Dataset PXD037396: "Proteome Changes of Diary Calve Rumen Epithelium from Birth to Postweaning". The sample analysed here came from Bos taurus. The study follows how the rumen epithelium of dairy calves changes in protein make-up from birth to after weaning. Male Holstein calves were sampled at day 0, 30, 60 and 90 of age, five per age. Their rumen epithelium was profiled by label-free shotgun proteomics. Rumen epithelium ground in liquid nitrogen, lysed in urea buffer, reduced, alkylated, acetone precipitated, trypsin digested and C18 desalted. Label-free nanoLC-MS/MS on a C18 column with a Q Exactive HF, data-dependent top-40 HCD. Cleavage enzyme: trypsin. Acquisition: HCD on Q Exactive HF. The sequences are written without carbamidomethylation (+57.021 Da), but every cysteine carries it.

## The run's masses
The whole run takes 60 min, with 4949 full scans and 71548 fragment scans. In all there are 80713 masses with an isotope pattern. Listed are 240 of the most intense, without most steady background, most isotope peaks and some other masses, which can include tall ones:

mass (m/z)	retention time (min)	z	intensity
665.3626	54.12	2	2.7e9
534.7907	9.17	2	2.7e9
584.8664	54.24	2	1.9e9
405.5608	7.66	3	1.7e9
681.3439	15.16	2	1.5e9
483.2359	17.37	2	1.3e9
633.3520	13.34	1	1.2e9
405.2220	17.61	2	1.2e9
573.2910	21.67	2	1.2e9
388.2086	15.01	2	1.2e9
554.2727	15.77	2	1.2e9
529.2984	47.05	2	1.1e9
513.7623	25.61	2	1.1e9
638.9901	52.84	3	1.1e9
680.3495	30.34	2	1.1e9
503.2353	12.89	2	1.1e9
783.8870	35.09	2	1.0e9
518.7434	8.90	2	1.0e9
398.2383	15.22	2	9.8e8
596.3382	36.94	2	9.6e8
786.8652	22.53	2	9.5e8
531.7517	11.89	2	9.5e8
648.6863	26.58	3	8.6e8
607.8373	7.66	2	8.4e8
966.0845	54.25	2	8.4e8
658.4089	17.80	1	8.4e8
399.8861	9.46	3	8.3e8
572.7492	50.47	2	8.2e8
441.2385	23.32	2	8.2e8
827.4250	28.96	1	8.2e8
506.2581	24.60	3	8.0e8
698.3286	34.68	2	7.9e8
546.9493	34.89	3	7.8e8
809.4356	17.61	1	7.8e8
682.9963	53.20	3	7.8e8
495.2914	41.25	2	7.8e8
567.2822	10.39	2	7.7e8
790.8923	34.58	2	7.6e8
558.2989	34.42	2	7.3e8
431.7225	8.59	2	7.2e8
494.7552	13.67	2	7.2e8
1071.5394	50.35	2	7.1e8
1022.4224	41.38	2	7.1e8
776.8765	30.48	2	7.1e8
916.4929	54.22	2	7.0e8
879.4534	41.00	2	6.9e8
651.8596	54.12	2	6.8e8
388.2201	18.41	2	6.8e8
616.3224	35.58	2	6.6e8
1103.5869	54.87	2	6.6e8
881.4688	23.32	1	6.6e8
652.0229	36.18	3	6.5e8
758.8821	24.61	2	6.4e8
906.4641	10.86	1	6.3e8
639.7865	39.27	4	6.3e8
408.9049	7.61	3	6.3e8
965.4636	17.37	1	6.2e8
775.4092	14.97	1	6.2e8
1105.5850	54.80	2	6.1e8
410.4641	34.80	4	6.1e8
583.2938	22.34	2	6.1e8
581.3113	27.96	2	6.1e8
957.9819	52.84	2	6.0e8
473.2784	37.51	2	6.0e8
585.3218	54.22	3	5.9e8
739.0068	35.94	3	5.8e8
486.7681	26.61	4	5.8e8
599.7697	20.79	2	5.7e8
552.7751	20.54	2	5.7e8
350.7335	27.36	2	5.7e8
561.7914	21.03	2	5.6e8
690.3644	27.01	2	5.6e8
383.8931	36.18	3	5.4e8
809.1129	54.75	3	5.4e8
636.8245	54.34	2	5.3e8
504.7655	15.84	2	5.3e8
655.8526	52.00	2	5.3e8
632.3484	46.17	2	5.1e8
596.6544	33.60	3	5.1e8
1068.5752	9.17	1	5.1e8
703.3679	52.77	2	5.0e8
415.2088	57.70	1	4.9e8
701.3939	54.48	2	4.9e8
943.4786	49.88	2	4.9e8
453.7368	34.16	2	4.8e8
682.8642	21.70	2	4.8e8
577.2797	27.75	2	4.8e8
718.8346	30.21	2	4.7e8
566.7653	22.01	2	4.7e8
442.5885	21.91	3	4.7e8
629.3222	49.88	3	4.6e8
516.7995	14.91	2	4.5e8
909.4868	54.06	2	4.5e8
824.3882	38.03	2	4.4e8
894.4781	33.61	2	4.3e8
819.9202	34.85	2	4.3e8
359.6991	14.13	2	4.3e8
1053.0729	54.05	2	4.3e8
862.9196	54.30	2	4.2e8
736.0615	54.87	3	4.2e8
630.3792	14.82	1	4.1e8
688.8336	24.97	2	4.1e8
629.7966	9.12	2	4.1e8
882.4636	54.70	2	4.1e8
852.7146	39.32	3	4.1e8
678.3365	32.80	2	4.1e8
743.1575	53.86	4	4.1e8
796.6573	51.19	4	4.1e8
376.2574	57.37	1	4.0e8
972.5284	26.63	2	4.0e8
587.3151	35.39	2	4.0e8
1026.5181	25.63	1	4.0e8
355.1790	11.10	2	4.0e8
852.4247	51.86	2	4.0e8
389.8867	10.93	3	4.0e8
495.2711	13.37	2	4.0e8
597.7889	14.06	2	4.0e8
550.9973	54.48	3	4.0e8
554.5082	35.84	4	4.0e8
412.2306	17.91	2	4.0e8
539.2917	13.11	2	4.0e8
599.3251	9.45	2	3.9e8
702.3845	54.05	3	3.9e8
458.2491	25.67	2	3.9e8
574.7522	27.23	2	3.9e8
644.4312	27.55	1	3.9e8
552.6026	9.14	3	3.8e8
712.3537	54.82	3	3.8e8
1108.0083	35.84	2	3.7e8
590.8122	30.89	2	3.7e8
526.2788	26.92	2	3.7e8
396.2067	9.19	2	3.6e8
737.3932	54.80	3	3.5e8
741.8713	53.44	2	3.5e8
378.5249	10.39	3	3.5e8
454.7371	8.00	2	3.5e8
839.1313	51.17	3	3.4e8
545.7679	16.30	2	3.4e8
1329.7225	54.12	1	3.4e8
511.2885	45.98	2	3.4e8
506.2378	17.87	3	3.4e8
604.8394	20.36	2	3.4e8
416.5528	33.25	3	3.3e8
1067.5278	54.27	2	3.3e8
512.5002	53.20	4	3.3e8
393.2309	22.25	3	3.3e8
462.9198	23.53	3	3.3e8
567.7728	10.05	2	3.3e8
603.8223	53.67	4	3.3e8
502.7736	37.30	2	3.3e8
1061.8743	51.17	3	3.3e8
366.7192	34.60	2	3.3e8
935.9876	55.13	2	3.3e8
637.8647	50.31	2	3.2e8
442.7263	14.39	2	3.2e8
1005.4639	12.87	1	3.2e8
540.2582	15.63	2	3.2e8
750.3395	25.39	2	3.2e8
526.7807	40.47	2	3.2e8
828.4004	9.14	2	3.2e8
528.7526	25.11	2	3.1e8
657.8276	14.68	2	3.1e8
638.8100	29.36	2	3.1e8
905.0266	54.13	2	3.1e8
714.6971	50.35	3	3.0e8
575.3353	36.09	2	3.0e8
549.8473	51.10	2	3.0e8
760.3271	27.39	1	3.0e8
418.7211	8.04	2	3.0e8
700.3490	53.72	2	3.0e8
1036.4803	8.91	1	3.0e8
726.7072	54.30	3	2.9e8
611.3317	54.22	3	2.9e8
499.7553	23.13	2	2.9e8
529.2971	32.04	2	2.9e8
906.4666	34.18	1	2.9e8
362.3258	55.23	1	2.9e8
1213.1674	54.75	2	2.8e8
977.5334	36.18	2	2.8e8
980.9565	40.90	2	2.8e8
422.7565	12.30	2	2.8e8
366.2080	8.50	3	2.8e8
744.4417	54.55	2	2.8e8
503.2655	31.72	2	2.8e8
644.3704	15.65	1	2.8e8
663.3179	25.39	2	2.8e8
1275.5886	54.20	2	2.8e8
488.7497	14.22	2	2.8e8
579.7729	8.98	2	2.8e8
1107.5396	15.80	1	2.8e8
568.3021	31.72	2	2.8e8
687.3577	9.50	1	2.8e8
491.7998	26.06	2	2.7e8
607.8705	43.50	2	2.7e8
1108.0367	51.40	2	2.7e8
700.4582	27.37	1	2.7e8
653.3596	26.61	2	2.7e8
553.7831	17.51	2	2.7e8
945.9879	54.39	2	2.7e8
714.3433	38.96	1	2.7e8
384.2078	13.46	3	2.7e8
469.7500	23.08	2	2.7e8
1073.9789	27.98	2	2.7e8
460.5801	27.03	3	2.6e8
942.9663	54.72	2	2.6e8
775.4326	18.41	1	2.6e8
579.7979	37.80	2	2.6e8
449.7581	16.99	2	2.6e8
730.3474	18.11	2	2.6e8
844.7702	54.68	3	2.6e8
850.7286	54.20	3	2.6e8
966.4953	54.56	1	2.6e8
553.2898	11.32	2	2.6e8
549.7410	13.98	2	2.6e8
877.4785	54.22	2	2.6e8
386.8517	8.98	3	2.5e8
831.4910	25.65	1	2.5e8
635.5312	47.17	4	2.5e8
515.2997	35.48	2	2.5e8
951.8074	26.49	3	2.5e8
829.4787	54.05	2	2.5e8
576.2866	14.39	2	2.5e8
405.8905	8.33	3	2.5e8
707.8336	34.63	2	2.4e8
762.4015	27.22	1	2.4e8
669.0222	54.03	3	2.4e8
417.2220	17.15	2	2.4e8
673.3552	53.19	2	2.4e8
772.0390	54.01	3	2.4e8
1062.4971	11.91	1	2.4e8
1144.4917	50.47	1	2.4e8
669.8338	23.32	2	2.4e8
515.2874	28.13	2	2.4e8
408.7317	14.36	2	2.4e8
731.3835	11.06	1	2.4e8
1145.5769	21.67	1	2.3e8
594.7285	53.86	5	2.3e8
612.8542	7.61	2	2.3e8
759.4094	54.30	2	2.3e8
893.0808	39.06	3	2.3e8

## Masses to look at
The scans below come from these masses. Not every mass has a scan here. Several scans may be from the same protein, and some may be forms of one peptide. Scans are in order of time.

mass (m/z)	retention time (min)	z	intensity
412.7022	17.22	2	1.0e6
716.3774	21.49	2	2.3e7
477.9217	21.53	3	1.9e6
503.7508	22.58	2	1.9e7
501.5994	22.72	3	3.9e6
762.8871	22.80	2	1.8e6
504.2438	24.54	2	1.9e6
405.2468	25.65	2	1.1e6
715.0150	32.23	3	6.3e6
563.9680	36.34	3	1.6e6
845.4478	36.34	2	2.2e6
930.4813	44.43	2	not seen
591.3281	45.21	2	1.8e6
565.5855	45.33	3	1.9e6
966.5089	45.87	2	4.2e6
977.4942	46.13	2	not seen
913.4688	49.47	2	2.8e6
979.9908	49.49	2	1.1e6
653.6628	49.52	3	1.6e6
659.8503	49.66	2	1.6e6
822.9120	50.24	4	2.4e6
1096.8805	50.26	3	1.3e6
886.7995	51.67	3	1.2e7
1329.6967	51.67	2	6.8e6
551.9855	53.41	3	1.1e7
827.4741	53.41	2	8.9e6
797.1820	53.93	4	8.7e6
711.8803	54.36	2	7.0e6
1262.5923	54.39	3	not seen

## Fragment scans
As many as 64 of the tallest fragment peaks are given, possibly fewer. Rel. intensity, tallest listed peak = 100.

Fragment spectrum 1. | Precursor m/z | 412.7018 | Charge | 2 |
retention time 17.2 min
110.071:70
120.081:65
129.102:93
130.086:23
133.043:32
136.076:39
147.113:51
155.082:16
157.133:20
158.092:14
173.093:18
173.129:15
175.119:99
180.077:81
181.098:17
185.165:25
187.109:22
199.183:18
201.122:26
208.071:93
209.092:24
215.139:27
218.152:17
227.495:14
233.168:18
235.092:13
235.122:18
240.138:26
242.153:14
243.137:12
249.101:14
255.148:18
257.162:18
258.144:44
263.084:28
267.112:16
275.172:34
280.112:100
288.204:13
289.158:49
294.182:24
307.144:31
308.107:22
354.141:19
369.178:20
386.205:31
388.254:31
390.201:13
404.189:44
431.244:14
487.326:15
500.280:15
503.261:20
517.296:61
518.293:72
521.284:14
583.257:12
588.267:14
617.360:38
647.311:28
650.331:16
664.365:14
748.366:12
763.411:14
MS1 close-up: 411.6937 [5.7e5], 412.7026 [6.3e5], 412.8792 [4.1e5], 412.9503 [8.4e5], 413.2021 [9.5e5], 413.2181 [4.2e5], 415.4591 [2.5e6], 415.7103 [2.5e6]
Assignment: CFEGIAK
Assignment confidence: high
From: Dynein axonemal heavy chain 3 (DNAH3, F1MRU4)
Fragment assignments: 280.112 [a2] | 129.102 [y1-H2O] | 120.081 [immonium F] | 517.296 [y5] | 147.113 [y1] | 404.189 [parent-NH3 2+] | 133.043 [a1] | 388.254 [y4] | 201.122 [y2-NH3] | 130.086 [y1-NH3] | 308.107 [b2] | 218.152 [y2] | 500.280 [y5-NH3] | 664.365 [y6]

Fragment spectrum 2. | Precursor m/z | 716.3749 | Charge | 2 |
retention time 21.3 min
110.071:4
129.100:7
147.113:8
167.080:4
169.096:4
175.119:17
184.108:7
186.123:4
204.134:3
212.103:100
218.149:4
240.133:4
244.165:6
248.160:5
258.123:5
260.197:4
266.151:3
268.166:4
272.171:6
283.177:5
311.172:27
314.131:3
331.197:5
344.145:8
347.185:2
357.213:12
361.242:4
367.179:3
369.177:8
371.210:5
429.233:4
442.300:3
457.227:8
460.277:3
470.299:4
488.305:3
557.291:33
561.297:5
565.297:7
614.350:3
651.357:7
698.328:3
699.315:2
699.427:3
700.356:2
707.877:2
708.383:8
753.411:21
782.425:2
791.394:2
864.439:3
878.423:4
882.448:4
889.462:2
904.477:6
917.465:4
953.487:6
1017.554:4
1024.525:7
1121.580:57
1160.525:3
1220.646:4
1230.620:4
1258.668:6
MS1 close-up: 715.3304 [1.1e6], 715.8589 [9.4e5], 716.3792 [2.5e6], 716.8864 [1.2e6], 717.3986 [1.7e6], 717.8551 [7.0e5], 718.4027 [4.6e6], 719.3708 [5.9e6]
Assignment: PNVPAAEPVPESPK
Assignment confidence: very high
From: Adenylate kinase 2, mitochondrial (AK2, P08166)
Fragment assignments: 212.103 [b2] | 1121.580 [y11] | 557.291 [y5] | 311.172 [b3] | 753.411 [y7] | 369.177 [internal PAAE] | 147.113 [y1] | 129.100 [y1-H2O] | 184.108 [a2] | 565.297 [internal PAAEPV] | 1024.525 [y10] | 953.487 [y9] | 244.165 [y2] | 561.297 [y11 2+] | 283.177 [a3] | 331.197 [y3] | 1220.646 [y12] | 240.133 [internal PAA] | 169.096 [internal PA] | 882.448 [y8] | 268.166 [internal VPA] | 864.439 [y8-H2O]

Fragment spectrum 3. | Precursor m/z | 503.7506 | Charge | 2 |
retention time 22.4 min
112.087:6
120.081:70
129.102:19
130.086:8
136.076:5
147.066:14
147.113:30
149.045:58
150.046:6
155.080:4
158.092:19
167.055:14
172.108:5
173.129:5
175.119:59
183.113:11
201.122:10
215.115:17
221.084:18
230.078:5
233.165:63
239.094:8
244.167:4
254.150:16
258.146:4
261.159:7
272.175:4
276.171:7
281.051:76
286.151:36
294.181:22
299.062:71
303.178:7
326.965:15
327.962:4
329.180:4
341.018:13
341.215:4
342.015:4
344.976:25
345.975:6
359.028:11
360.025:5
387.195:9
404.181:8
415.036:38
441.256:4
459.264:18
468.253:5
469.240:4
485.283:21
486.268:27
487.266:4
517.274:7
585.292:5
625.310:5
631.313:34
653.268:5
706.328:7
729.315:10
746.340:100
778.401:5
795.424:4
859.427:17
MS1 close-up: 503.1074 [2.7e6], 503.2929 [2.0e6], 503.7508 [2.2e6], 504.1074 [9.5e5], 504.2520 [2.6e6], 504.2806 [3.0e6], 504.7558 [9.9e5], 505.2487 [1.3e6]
Assignment: FIDNLNDR
Assignment confidence: very high
From: Collagen alpha-1(VI) chain (COL6A1, E1BI98)
Fragment assignments: 746.340 [y6] | 120.081 [immonium F] | 233.165 [a2] | 175.119 [y1] | 631.313 [y5] | 158.092 [y1-NH3] | 859.427 [y7] | 729.315 [y6-NH3] | 517.274 [y4] | 261.159 [b2] | 112.087 [immonium R-NH3]

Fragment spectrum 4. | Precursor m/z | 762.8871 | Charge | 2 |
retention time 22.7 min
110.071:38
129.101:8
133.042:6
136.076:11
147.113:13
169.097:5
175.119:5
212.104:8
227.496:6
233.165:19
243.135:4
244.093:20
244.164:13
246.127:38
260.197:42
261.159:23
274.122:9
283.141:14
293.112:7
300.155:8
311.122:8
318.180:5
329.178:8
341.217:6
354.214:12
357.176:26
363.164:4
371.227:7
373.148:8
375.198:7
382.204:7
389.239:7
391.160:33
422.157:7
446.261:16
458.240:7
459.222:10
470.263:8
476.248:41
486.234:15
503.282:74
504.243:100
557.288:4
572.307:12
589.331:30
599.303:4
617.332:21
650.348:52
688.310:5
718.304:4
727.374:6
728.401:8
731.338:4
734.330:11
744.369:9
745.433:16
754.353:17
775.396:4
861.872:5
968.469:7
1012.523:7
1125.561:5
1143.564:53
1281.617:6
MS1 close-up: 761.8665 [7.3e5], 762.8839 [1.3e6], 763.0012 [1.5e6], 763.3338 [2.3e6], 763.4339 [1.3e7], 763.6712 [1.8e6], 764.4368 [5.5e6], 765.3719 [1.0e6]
Assignment: APNVPAAEPVPESPK, carrying a sodium ion in place of a proton (+21.982 Da) at an undetermined site
Assignment confidence: low
From: Adenylate kinase 2, mitochondrial (AK2, P08166), if the peptide is right
Fragment assignments: 1143.564 [y11] | 754.353 [b8-H2O] | 283.141 [b3] | 147.113 [y1] | 244.164 [y2] | 354.214 [a4] | 129.101 [y1-H2O] | 968.469 [b10] | 382.204 [b4] | 727.374 [y14 2+] | 1281.617 [b13] | 169.097 [b2] | 1125.561 [y11-H2O] | 557.288 [y5]

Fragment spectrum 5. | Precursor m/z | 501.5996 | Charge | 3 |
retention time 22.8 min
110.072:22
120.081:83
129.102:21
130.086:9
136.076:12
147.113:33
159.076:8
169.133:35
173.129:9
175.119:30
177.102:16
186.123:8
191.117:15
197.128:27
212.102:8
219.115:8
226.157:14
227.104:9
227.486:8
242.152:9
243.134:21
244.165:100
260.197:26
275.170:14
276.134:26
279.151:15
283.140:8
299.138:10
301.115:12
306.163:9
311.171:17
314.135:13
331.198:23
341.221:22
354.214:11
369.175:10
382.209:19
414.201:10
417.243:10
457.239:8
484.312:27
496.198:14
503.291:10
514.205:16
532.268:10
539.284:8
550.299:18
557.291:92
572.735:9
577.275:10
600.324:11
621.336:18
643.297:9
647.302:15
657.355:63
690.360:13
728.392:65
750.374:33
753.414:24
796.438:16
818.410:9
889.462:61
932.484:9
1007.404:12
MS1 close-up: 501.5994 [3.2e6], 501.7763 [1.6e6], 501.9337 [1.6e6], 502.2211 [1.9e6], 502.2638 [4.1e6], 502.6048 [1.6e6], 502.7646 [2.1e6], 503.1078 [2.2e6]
Compared with scan 2, the neutral mass is about 71.04 Da heavier. Recurring here: that scan's y1, y2, y3, y5 and y7. Moved by the same mass: that scan's b2 to 283.140 (b3 here), b3 to 382.209 (b4 here).
Assignment: APNVPAAEPVPESPK
Assignment confidence: very high
From: Adenylate kinase 2, mitochondrial (AK2, P08166)
Fragment assignments: 244.165 [y2] | 557.291 [y5] | 750.374 [b8] | 147.113 [y1] | 753.414 [y7] | 331.198 [y3] | 129.102 [y1-H2O] | 382.209 [b4] | 621.336 [b7] | 550.299 [b6] | 311.171 [internal PNV] | 279.151 [y5 2+] | 226.157 [y2-H2O] | 314.135 [internal PES] | 354.214 [a4] | 369.175 [internal PAAE] | 130.086 [y1-NH3] | 283.140 [b3] | 539.284 [y5-H2O]

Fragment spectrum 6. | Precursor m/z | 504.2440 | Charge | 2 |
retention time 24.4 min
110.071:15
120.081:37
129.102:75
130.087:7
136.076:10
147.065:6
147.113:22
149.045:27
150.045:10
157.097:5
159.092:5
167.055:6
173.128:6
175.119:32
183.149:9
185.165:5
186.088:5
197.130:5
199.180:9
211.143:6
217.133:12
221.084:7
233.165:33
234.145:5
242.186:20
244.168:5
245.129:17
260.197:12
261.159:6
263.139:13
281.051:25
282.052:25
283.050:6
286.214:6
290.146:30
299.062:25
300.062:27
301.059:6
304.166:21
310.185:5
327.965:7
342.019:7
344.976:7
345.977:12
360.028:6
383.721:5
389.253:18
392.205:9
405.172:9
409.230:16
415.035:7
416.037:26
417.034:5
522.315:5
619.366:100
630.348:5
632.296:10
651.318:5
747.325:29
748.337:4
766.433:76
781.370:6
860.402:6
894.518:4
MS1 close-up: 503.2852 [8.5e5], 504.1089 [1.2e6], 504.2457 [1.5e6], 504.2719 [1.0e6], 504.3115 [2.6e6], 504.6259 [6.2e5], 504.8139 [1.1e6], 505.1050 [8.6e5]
Against scan 3, the neutral mass is about 0.99 Da heavier. Shared peaks include that scan's b2 and y1. Moved by the same mass: scan 3's y5 to 632.296, y6 to 747.325, y7 to 860.402.
Assignment: FIDNLN[+0.9840]DR
Assignment confidence: high
From: Collagen alpha-1(VI) chain (COL6A1, E1BI98)
Fragment assignments: 120.081 [immonium F] | 233.165 [a2] | 175.119 [y1] | 290.146 [y2] | 747.325 [y6] | 632.296 [y5] | 405.172 [y3] | 261.159 [b2] | 860.402 [y7]

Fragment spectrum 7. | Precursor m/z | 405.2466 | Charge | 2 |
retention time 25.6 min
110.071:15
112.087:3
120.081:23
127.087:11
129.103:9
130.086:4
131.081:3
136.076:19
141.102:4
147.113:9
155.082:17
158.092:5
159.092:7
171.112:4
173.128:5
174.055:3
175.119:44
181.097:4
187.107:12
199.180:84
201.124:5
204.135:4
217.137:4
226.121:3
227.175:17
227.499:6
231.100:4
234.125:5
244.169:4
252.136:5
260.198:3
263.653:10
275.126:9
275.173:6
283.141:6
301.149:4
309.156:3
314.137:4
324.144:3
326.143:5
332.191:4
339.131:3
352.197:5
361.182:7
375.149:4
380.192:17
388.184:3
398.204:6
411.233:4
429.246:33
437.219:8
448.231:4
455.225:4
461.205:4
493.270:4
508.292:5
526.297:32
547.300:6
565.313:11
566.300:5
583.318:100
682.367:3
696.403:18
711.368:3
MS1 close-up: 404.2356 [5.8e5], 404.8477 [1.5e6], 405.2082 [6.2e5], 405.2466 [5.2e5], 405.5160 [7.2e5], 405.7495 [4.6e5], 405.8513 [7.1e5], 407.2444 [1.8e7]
Assignment: LLGPPGAGK
Assignment confidence: very high
From: Adenylate kinase 2, mitochondrial (AK2, P08166)
Fragment assignments: 583.318 [y7] | 199.180 [a2] | 429.246 [y5] | 526.297 [y6] | 696.403 [y8] | 155.082 [internal GP] | 227.175 [b2] | 380.192 [internal PPGAG] | 187.107 [y2-NH3] | 127.087 [internal GP-CO] | 263.653 [y6 2+] | 129.103 [y1-H2O] | 147.113 [y1] | 283.141 [internal PGAG] | 275.173 [y3] | 566.300 [y7-NH3] | 252.136 [internal GPP] | 130.086 [y1-NH3] | 171.112 [internal LG] | 332.191 [y4] | 204.135 [y2] | 309.156 [internal GPPG]

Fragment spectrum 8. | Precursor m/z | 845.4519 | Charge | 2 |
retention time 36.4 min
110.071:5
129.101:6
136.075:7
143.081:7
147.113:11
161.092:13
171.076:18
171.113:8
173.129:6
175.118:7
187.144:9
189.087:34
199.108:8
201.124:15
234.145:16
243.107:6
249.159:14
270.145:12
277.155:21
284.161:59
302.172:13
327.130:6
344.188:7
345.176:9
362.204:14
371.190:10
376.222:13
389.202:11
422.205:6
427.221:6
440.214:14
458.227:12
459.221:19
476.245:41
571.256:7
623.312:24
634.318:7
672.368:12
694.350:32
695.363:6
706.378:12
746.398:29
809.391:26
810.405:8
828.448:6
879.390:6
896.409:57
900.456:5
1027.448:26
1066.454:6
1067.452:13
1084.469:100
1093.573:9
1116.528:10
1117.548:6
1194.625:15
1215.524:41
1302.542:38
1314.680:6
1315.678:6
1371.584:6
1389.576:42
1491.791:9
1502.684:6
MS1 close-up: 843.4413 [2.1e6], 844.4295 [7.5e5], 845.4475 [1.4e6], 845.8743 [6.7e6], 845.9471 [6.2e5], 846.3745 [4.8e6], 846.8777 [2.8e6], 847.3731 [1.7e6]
Assignment: YLVVVTDGHPLEGYK
Assignment confidence: high
From: Collagen alpha-1(VI) chain (COL6A1, E1BI98)
Fragment assignments: 277.155 [b2] | 249.159 [a2] | 376.222 [b3] | 706.378 [y6] | 147.113 [y1] | 1116.528 [y10] | 136.075 [immonium Y] | 1315.678 [y12 M+1] | 129.101 [y1-H2O] | 1314.680 [y12] | 110.071 [immonium H] | 900.456 [y8]
Probable second peptide in the scan: STLSSMGMSDAFNQSK, 2+, precursor 845.87. Ions: 189.087 [b2] | 234.145 [y2] | 302.172 [b3] | 362.204 [y3] | 389.202 [b4] | 476.245 [y4] | 623.312 [y5] | 694.350 [y6] | 896.409 [y8] | 1027.448 [y9] | 1084.469 [y10] | 1302.542 [y12] | 1389.576 [y13]

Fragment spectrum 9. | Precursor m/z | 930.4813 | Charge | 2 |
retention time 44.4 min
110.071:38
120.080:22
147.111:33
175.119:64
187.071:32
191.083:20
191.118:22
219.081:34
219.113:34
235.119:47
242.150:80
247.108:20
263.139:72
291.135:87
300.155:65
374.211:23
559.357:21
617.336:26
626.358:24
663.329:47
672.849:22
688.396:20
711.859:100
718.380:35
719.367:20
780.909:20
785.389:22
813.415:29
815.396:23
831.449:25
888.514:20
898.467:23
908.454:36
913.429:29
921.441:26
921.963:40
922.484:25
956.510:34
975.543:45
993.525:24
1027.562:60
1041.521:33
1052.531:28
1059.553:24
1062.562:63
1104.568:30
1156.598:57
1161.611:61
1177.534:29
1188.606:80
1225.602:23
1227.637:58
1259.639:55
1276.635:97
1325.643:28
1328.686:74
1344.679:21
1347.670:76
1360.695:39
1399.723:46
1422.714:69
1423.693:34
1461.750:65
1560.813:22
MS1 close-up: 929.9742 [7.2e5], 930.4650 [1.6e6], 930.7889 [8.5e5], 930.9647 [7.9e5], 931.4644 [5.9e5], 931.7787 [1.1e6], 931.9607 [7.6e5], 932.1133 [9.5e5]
Assignment: EGIVTTAEQEVKEDIAK
Assignment confidence: very high
From: Heat shock protein 75 kDa, mitochondrial (TRAP1, Q2TBI4)
Fragment assignments: 1188.606 [y10] | 300.155 [b3] | 1461.750 [y13] | 1259.639 [y11] | 921.963 [parent-NH3 2+] | 1360.695 [y12] | 147.111 [y1] | 187.071 [b2] | 1059.553 [y9] | 1560.813 [y14] | 780.909 [y14 2+]

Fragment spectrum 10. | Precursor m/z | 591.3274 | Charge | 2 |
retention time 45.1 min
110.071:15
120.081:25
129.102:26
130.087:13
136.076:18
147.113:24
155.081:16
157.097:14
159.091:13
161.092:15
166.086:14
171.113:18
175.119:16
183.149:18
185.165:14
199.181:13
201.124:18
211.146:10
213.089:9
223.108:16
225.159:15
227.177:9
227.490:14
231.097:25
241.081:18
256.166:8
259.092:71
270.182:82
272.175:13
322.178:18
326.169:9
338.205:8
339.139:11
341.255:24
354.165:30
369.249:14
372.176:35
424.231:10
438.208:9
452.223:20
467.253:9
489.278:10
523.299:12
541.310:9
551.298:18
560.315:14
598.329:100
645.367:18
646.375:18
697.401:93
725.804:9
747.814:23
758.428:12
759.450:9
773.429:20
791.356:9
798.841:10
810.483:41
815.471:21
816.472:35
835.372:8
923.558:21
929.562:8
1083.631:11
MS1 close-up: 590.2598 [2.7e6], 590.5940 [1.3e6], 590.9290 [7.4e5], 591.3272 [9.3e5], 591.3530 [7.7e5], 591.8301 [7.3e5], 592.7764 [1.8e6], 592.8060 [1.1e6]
Assignment: EELLVGGSHLK
Assignment confidence: very high
From: Collagen alpha-1(VI) chain (COL6A1, E1BI98)
Fragment assignments: 598.329 [y6] | 697.401 [y7] | 270.182 [internal LVG] | 259.092 [b2] | 810.483 [y8] | 372.176 [b3] | 354.165 [b3-H2O] | 129.102 [y1-H2O] | 231.097 [a2] | 147.113 [y1] | 923.558 [y9] | 241.081 [b2-H2O] | 110.071 [immonium H] | 130.087 [y1-NH3] | 523.299 [y5-H2O] | 339.139 [internal GGSH] | 467.253 [b4-H2O] | 541.310 [y5]

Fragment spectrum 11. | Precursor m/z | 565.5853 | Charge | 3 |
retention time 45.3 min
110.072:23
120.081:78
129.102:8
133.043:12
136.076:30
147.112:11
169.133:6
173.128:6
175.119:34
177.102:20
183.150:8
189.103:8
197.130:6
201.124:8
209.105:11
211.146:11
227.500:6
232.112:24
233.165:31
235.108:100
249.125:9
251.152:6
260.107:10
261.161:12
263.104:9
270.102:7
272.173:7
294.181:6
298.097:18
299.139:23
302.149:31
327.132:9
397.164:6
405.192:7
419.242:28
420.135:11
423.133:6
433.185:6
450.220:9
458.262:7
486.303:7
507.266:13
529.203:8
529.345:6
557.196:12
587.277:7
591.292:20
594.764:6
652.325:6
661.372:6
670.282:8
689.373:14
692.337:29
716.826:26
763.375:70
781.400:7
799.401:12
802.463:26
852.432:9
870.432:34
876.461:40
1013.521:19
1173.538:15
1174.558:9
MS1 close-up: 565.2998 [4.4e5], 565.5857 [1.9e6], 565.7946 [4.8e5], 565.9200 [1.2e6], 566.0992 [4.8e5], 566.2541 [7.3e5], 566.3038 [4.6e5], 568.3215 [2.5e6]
Assignment: N[+0.9840]FCVCHLATGDMLR
Assignment confidence: high
From: Adenylate kinase 2, mitochondrial (AK2, P08166)
Fragment assignments: 235.108 [a2] | 120.081 [immonium F] | 763.375 [y7] | 876.461 [y8] | 175.119 [y1] | 692.337 [y6] | 419.242 [y3] | 716.826 [y12 2+] | 232.112 [internal CV-CO] | 110.072 [immonium H] | 591.292 [y5] | 1013.521 [y9] | 298.097 [internal CH] | 1173.538 [y10] | 507.266 [y9 2+] | 133.043 [immonium C(cam)] | 557.196 [internal CVCH] | 420.135 [internal CVC] | 260.107 [internal CV] | 263.104 [b2] | 587.277 [y10 2+] | 270.102 [internal CH-CO] | 251.152 [internal HL] | 423.133 [b3] | 397.164 [internal VCH]

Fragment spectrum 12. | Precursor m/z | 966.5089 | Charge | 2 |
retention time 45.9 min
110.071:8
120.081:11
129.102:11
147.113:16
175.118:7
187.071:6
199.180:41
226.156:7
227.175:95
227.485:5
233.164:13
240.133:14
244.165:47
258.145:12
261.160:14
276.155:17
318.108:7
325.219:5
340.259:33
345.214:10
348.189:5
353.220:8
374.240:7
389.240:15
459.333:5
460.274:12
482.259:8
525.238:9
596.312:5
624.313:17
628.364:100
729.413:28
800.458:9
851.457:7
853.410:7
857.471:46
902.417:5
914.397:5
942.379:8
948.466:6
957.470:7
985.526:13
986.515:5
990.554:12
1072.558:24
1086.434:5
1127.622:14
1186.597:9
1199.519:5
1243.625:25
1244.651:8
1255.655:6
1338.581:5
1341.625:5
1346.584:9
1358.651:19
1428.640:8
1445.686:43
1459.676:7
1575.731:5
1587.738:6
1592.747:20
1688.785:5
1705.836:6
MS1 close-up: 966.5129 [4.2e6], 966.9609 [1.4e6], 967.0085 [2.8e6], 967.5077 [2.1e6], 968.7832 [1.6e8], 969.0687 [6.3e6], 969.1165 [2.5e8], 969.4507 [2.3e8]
Assignment: LLLFSDGNSQGATPAAIEK
Assignment confidence: very high
From: Collagen alpha-1(VI) chain (COL6A1, E1BI98)
Fragment assignments: 628.364 [y6] | 227.175 [b2] | 857.471 [y9] | 1445.686 [y15] | 199.180 [a2] | 340.259 [b3] | 729.413 [y7] | 1243.625 [y13] | 1072.558 [y11] | 1592.747 [y16] | 1358.651 [y14] | 276.155 [y2] | 147.113 [y1] | 389.240 [y3] | 261.160 [internal LF] | 240.133 [internal PAA] | 233.164 [internal LF-CO] | 985.526 [y10] | 460.274 [y4] | 258.145 [y2-H2O] | 129.102 [y1-H2O] | 120.081 [immonium F] | 1186.597 [y12] | 800.458 [y8] | 482.259 [internal PAAIE] | 353.220 [internal PAAI] | 374.240 [internal LLF] | 1705.836 [y17] | 1575.731 [y16-NH3] | 348.189 [internal LFS] | 1341.625 [y14-NH3]

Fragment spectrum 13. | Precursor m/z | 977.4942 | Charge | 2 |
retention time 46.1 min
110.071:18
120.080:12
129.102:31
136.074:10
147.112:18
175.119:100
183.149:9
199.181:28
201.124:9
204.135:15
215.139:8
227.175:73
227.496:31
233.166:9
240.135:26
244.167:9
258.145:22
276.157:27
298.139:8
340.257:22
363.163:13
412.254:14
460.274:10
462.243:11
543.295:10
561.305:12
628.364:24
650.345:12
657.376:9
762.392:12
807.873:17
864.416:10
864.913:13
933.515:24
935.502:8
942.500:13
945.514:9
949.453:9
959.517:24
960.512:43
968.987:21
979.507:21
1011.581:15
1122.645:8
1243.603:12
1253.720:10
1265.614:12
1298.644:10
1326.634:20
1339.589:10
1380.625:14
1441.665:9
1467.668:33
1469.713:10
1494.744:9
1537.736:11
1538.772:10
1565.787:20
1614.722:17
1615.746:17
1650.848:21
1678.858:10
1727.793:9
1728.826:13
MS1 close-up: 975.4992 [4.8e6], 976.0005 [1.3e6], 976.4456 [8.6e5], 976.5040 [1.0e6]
Compared with scan 12, the neutral mass is about 21.97 Da heavier. The peaks in common include that scan's b2, b3, y1, y2, y4, y6 and y13. Shifted by that mass: that scan's y14 to 1380.625, y15 to 1467.668, y16 to 1614.722, y17 to 1727.793.
Assignment: LLLFSDGNSQGATPAAIEK with a sodium ion in place of a proton (+21.982 Da) (unlocalised)
Assignment confidence: high
From: Collagen alpha-1(VI) chain (COL6A1, E1BI98)
Fragment assignments: 227.175 [b2] | 1467.668 [y15] | 129.102 [y1-H2O] | 199.181 [a2] | 276.157 [y2] | 240.135 [internal PAA] | 628.364 [y6] | 340.257 [b3] | 258.145 [y2-H2O] | 968.987 [parent-NH3 2+] | 1650.848 [a17] | 1565.787 [b16] | 1326.634 [b13] | 147.112 [y1] | 1614.722 [y16] | 807.873 [y16 2+] | 1380.625 [y14] | 864.913 [y17 2+ M+1] | 120.080 [immonium F] | 1243.603 [y13] | 1678.858 [b17] | 460.274 [y4] | 864.416 [y17 2+] | 1494.744 [b15] | 1727.793 [y17]

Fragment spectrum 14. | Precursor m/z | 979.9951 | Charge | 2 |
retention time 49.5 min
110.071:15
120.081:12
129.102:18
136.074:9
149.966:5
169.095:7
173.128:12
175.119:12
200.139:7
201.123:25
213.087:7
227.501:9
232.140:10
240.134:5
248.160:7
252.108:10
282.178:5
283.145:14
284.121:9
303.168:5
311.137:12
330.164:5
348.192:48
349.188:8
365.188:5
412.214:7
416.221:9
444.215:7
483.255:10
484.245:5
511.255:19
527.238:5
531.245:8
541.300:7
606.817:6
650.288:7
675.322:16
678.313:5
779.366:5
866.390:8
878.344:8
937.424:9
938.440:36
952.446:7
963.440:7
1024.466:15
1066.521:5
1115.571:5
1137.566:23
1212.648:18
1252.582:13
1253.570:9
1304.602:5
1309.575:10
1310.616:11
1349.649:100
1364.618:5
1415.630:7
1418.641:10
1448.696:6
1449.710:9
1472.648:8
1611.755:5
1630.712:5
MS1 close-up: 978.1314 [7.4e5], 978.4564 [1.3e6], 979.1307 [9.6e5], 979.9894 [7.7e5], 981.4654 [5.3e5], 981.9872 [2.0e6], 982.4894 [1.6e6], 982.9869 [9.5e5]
Assignment: SIFYVPDAKPSMFDVSR
Assignment confidence: high
From: Heat shock protein 75 kDa, mitochondrial (TRAP1, Q2TBI4)
Fragment assignments: 1349.649 [y12] | 348.192 [b3] | 938.440 [y8] | 201.123 [b2] | 1137.566 [y10] | 511.255 [b4] | 675.322 [y12 2+] | 283.145 [internal FY-CO] | 1252.582 [y11] | 311.137 [internal FY] | 120.081 [immonium F] | 173.128 [a2] | 175.119 [y1] | 483.255 [a4] | 136.074 [immonium Y] | 284.121 [internal PDA] | 1449.710 [y13 M+1] | 213.087 [internal PD] | 200.139 [internal AK] | 1448.696 [y13] | 1066.521 [y9] | 1611.755 [y14]

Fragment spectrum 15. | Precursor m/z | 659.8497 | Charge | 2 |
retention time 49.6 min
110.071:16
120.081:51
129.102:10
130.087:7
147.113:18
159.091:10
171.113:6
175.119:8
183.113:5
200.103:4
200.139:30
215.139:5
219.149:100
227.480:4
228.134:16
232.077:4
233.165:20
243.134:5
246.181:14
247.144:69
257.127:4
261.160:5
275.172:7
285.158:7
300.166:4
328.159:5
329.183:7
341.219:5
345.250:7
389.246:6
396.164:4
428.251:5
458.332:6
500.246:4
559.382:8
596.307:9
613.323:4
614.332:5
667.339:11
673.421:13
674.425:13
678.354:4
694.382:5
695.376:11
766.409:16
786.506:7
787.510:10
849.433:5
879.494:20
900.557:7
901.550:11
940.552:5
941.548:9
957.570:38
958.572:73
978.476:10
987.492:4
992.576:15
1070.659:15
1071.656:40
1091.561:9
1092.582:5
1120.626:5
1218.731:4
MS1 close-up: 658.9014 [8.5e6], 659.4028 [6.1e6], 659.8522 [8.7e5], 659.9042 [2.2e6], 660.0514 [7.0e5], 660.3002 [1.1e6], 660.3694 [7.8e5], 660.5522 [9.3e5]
Assignment: NLIEMSELEIK
Assignment confidence: high
From: Sorting nexin-5 (SNX5, Q3ZBM5)
Fragment assignments: 200.139 [a2] | 147.113 [y1] | 228.134 [b2] | 978.476 [y8] | 129.102 [y1-H2O] | 1091.561 [y9] | 130.087 [y1-NH3] | 389.246 [y3] | 341.219 [b3] | 849.433 [y7] | 614.332 [y5-NH3]
Probable second peptide in the scan: VFIGNLNTLVVK, 2+, precursor 658.90. Ions: 246.181 [y2] | 247.144 [b2] | 345.250 [y3] | 458.332 [y4] | 559.382 [y5] | 673.421 [y6] | 786.506 [y7] | 957.570 [y9] | 1070.659 [y10]

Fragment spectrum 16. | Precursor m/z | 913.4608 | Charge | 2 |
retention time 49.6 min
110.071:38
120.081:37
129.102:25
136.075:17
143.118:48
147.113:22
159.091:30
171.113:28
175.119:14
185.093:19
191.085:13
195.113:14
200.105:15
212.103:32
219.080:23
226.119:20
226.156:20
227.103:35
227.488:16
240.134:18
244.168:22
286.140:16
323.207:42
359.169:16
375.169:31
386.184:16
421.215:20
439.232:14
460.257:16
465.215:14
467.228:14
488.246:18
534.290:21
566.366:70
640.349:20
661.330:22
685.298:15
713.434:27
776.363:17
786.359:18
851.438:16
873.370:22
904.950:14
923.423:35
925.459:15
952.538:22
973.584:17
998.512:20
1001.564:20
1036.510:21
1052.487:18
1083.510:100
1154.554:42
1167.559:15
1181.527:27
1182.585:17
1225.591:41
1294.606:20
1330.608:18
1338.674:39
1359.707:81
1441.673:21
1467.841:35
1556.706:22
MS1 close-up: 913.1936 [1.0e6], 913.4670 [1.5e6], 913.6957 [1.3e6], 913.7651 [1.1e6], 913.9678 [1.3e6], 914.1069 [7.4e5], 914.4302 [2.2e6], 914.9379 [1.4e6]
Assignment: SMVGIIAAPLSTGYCASK
Assignment confidence: very high
From: Dehydrogenase/reductase (SDR family) member 7 (DHRS7, Q24K14)
Fragment assignments: 1083.510 [y10] | 1154.554 [y11] | 1225.591 [y12] | 1338.674 [y13] | 375.169 [b4] | 129.102 [y1-H2O] | 219.080 [b2] | 873.370 [y8] | 661.330 [y13-NH3 2+] | 147.113 [y1] | 240.134 [internal AAP] | 488.246 [b5] | 136.075 [immonium Y] | 460.257 [a5] | 685.298 [y6] | 465.215 [y4] | 904.950 [parent-NH3 2+] | 191.085 [a2]

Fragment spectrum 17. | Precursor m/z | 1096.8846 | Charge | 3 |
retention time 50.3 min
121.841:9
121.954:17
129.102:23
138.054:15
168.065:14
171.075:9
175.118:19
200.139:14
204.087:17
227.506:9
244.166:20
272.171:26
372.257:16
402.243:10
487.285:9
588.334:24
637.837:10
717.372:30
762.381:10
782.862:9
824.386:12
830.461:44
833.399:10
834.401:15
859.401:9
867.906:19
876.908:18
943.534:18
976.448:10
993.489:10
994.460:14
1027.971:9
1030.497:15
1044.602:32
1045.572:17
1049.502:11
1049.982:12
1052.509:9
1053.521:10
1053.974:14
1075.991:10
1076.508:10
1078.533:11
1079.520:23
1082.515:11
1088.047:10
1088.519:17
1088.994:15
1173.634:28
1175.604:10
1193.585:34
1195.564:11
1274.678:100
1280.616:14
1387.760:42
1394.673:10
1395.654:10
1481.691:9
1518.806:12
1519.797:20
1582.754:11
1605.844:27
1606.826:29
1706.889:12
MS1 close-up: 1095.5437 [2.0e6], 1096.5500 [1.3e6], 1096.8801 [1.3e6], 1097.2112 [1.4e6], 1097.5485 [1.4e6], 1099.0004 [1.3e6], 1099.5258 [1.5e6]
Assignment: KAPGFGGFGSSTVSGGSTTSMITETIIETDKPK
Assignment confidence: very high
From: Coatomer subunit delta (ARCN1, P53619)
Fragment assignments: 1274.678 [y11] | 830.461 [y7] | 1387.760 [y12] | 1193.585 [b13] | 1044.602 [y9] | 717.372 [y6] | 1173.634 [y10] | 1605.844 [y14] | 588.334 [y5] | 129.102 [y1-H2O] | 244.166 [y2] | 1519.797 [y13 M+1] | 876.908 [b20-H2O 2+] | 943.534 [y8] | 372.257 [y3] | 1030.497 [y31 3+] | 200.139 [b2] | 1280.616 [b14] | 1049.982 [b23-NH3 2+] | 1706.889 [y15] | 1518.806 [y13] | 1582.754 [b18] | 1049.502 [b23-H2O 2+] | 637.837 [y11 2+] | 976.448 [b11-NH3] | 1076.508 [b12-H2O] | 993.489 [b11] | 1175.604 [b13-H2O] | 762.381 [b8] | 833.399 [b19-H2O 2+] | 1394.673 [b16] | 1481.691 [b17] | 782.862 [b18-H2O 2+] | 487.285 [y4]

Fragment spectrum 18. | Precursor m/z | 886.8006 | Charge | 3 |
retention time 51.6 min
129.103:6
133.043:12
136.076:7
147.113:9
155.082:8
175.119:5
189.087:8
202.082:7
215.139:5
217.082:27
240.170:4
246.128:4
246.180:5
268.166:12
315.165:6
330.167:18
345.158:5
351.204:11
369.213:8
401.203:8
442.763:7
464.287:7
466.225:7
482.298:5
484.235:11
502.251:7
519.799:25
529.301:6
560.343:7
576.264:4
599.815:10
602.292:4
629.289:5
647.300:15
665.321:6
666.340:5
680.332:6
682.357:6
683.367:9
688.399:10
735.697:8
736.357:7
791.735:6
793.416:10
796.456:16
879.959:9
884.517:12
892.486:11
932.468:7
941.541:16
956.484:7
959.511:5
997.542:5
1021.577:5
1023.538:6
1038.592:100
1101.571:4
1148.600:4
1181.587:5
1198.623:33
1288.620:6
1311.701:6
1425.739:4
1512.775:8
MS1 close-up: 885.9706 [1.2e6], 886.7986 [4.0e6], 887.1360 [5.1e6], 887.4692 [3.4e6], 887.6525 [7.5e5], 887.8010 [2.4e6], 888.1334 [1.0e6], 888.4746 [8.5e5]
Assignment: SELATYPGITISNICPGPVQSNIVK
Assignment confidence: very high
From: Dehydrogenase/reductase (SDR family) member 7 (DHRS7, Q24K14)
Fragment assignments: 1038.592 [y10] | 1198.623 [y11] | 217.082 [b2] | 519.799 [y10 2+] | 330.167 [b3] | 941.541 [y9] | 647.300 [b6-H2O] | 884.517 [y8] | 268.166 [internal PGI] | 133.043 [immonium C(cam)] | 484.235 [b5-H2O] | 351.204 [internal PGPV] | 688.399 [y6] | 599.815 [y11 2+] | 147.113 [y1] | 1512.775 [y14] | 155.082 [internal PG] | 189.087 [a2] | 401.203 [b4] | 369.213 [internal PGIT] | 560.343 [y5] | 442.763 [y8 2+] | 502.251 [b5] | 932.468 [b9] | 136.076 [immonium Y] | 202.082 [internal SN] | 665.321 [b6] | 129.103 [y1-H2O] | 1311.701 [y12] | 315.165 [internal ISN] | 246.180 [y2] | 1181.587 [y11-NH3] | 1021.577 [y10-NH3] | 215.139 [internal IT] | 997.542 [y19 2+] | 482.298 [internal PGITI] | 1425.739 [y13]

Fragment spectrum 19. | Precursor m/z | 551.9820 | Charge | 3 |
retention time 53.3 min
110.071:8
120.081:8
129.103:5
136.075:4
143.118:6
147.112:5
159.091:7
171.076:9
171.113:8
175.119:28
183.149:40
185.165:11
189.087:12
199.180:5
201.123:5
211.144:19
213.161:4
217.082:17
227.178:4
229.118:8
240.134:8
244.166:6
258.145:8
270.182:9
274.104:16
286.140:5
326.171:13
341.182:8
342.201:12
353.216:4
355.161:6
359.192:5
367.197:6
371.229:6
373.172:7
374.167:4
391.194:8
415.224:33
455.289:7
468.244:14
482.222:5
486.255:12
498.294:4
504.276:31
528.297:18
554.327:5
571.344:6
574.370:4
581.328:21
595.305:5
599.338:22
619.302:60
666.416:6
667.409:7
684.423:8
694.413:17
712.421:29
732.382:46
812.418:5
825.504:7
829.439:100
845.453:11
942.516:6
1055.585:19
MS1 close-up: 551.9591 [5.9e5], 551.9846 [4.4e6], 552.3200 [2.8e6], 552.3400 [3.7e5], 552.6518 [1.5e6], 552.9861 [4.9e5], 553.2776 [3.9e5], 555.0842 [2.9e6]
Assignment: EKDILILPLDLTDR
Assignment confidence: very high
From: Dehydrogenase/reductase (SDR family) member 7 (DHRS7, Q24K14)
Fragment assignments: 829.439 [y7] | 619.302 [y5] | 732.382 [y6] | 183.149 [internal LP-CO] | 415.224 [y7 2+] | 504.276 [y4] | 712.421 [b6] | 175.119 [y1] | 599.338 [b5] | 581.328 [b5-H2O] | 211.144 [internal LP] | 694.413 [b6-H2O] | 217.082 [internal TD] | 468.244 [b4-H2O] | 326.171 [internal PLD] | 486.255 [b4] | 342.201 [internal DIL] | 189.087 [internal TD-CO] | 240.134 [b2-H2O] | 391.194 [y3] | 258.145 [b2] | 684.423 [a6] | 229.118 [internal DI] | 825.504 [b7] | 373.172 [b3] | 455.289 [internal DILI] | 942.516 [y8] | 571.344 [a5] | 355.161 [b3-H2O] | 201.123 [internal DI-CO] | 812.418 [y7-NH3] | 374.167 [y3-NH3]

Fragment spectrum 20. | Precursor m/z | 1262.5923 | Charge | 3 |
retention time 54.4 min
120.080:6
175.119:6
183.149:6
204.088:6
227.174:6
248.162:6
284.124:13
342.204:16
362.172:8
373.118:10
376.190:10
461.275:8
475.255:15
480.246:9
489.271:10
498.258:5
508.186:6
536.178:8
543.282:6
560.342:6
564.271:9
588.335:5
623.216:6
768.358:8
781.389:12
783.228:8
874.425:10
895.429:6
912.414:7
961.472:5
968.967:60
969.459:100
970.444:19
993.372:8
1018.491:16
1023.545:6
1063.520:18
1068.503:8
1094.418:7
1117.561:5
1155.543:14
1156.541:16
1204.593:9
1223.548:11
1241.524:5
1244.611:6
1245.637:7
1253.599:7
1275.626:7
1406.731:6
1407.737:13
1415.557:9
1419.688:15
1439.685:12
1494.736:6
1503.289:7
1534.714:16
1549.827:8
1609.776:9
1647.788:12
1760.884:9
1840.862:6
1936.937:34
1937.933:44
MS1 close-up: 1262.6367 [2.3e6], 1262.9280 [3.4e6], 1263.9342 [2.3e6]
Assignment: CPDYSCPITFSSPADITILLDGSASVGSHNFDITK
Assignment confidence: very high
From: Collagen alpha-1(VI) chain (COL6A1, E1BI98)
Fragment assignments: 1534.714 [y15] | 1018.491 [y9] | 342.204 [internal LLD] | 1419.688 [y14] | 284.124 [internal PAD] | 1647.788 [y16] | 373.118 [b3] | 874.425 [y7] | 1760.884 [y17] | 1204.593 [y11] | 1415.557 [b12] | 536.178 [b4] | 993.372 [b8] | 783.228 [b6] | 1275.626 [y12] | 1094.418 [b9] | 120.080 [immonium F] | 508.186 [a4] | 623.216 [b5] | 248.162 [y2] | 1117.561 [y10] | 961.472 [y8] | 498.258 [internal PADIT]

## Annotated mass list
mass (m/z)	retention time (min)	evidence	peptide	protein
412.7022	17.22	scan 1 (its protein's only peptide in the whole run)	CFEGIAK	DNAH3 (rests on one peptide)
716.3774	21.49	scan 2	PNVPAAEPVPESPK	AK2
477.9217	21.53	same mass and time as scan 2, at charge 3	PNVPAAEPVPESPK	AK2
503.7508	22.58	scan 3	FIDNLNDR	COL6A1
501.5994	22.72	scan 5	APNVPAAEPVPESPK	AK2
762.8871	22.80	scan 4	APNVPAAEPVPESPK, carrying a sodium ion in place of a proton (+21.982 Da) at an undetermined site (only a guess)	AK2, if the peptide is right
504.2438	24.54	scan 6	FIDNLN[+0.9840]DR	COL6A1
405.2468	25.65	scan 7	LLGPPGAGK	AK2
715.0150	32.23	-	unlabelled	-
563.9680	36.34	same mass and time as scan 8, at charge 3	YLVVVTDGHPLEGYK	COL6A1
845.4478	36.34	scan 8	YLVVVTDGHPLEGYK	COL6A1
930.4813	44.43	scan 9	EGIVTTAEQEVKEDIAK	TRAP1
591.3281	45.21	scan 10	EELLVGGSHLK	COL6A1
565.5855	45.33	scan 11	N[+0.9840]FCVCHLATGDMLR	AK2
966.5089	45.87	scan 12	LLLFSDGNSQGATPAAIEK	COL6A1
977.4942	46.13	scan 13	LLLFSDGNSQGATPAAIEK with a sodium ion in place of a proton (+21.982 Da); the site is not settled	COL6A1
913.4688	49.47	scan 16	SMVGIIAAPLSTGYCASK	DHRS7
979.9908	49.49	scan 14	SIFYVPDAKPSMFDVSR	TRAP1
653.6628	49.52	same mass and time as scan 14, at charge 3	SIFYVPDAKPSMFDVSR	TRAP1
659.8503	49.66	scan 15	NLIEMSELEIK	SNX5
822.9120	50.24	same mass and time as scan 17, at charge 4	KAPGFGGFGSSTVSGGSTTSMITETIIETDKPK	ARCN1
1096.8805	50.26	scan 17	KAPGFGGFGSSTVSGGSTTSMITETIIETDKPK	ARCN1
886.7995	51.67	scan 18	SELATYPGITISNICPGPVQSNIVK	DHRS7
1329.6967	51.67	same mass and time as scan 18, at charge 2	SELATYPGITISNICPGPVQSNIVK	DHRS7
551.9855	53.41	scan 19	EKDILILPLDLTDR	DHRS7
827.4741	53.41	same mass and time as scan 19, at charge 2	EKDILILPLDLTDR	DHRS7
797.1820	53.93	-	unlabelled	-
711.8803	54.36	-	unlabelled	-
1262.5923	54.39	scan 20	CPDYSCPITFSSPADITILLDGSASVGSHNFDITK	COL6A1

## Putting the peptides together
- Scans 2, 5, 7 and 11: 4 peptides of Adenylate kinase 2, mitochondrial (AK2, P08166). These scans cover residues 2-16, 22-30 and 40-53 of its 241 residues. Scan 4 may belong here too.
- Scans 3, 6, 8, 10, 12, 13 and 20: 5 peptides of Collagen alpha-1(VI) chain (COL6A1, E1BI98). These scans cover residues 69-76, 138-148, 152-166, 814-848 and 938-956 of its 1027 residues.
- Scans 9 and 14: 2 peptides of Heat shock protein 75 kDa, mitochondrial (TRAP1, Q2TBI4). These scans cover residues 340-356 and 449-465 of its 703 residues.
- Scans 16, 18 and 19: 3 peptides of Dehydrogenase/reductase (SDR family) member 7 (DHRS7, Q24K14). These scans cover residues 102-115, 190-207 and 219-243 of its 339 residues.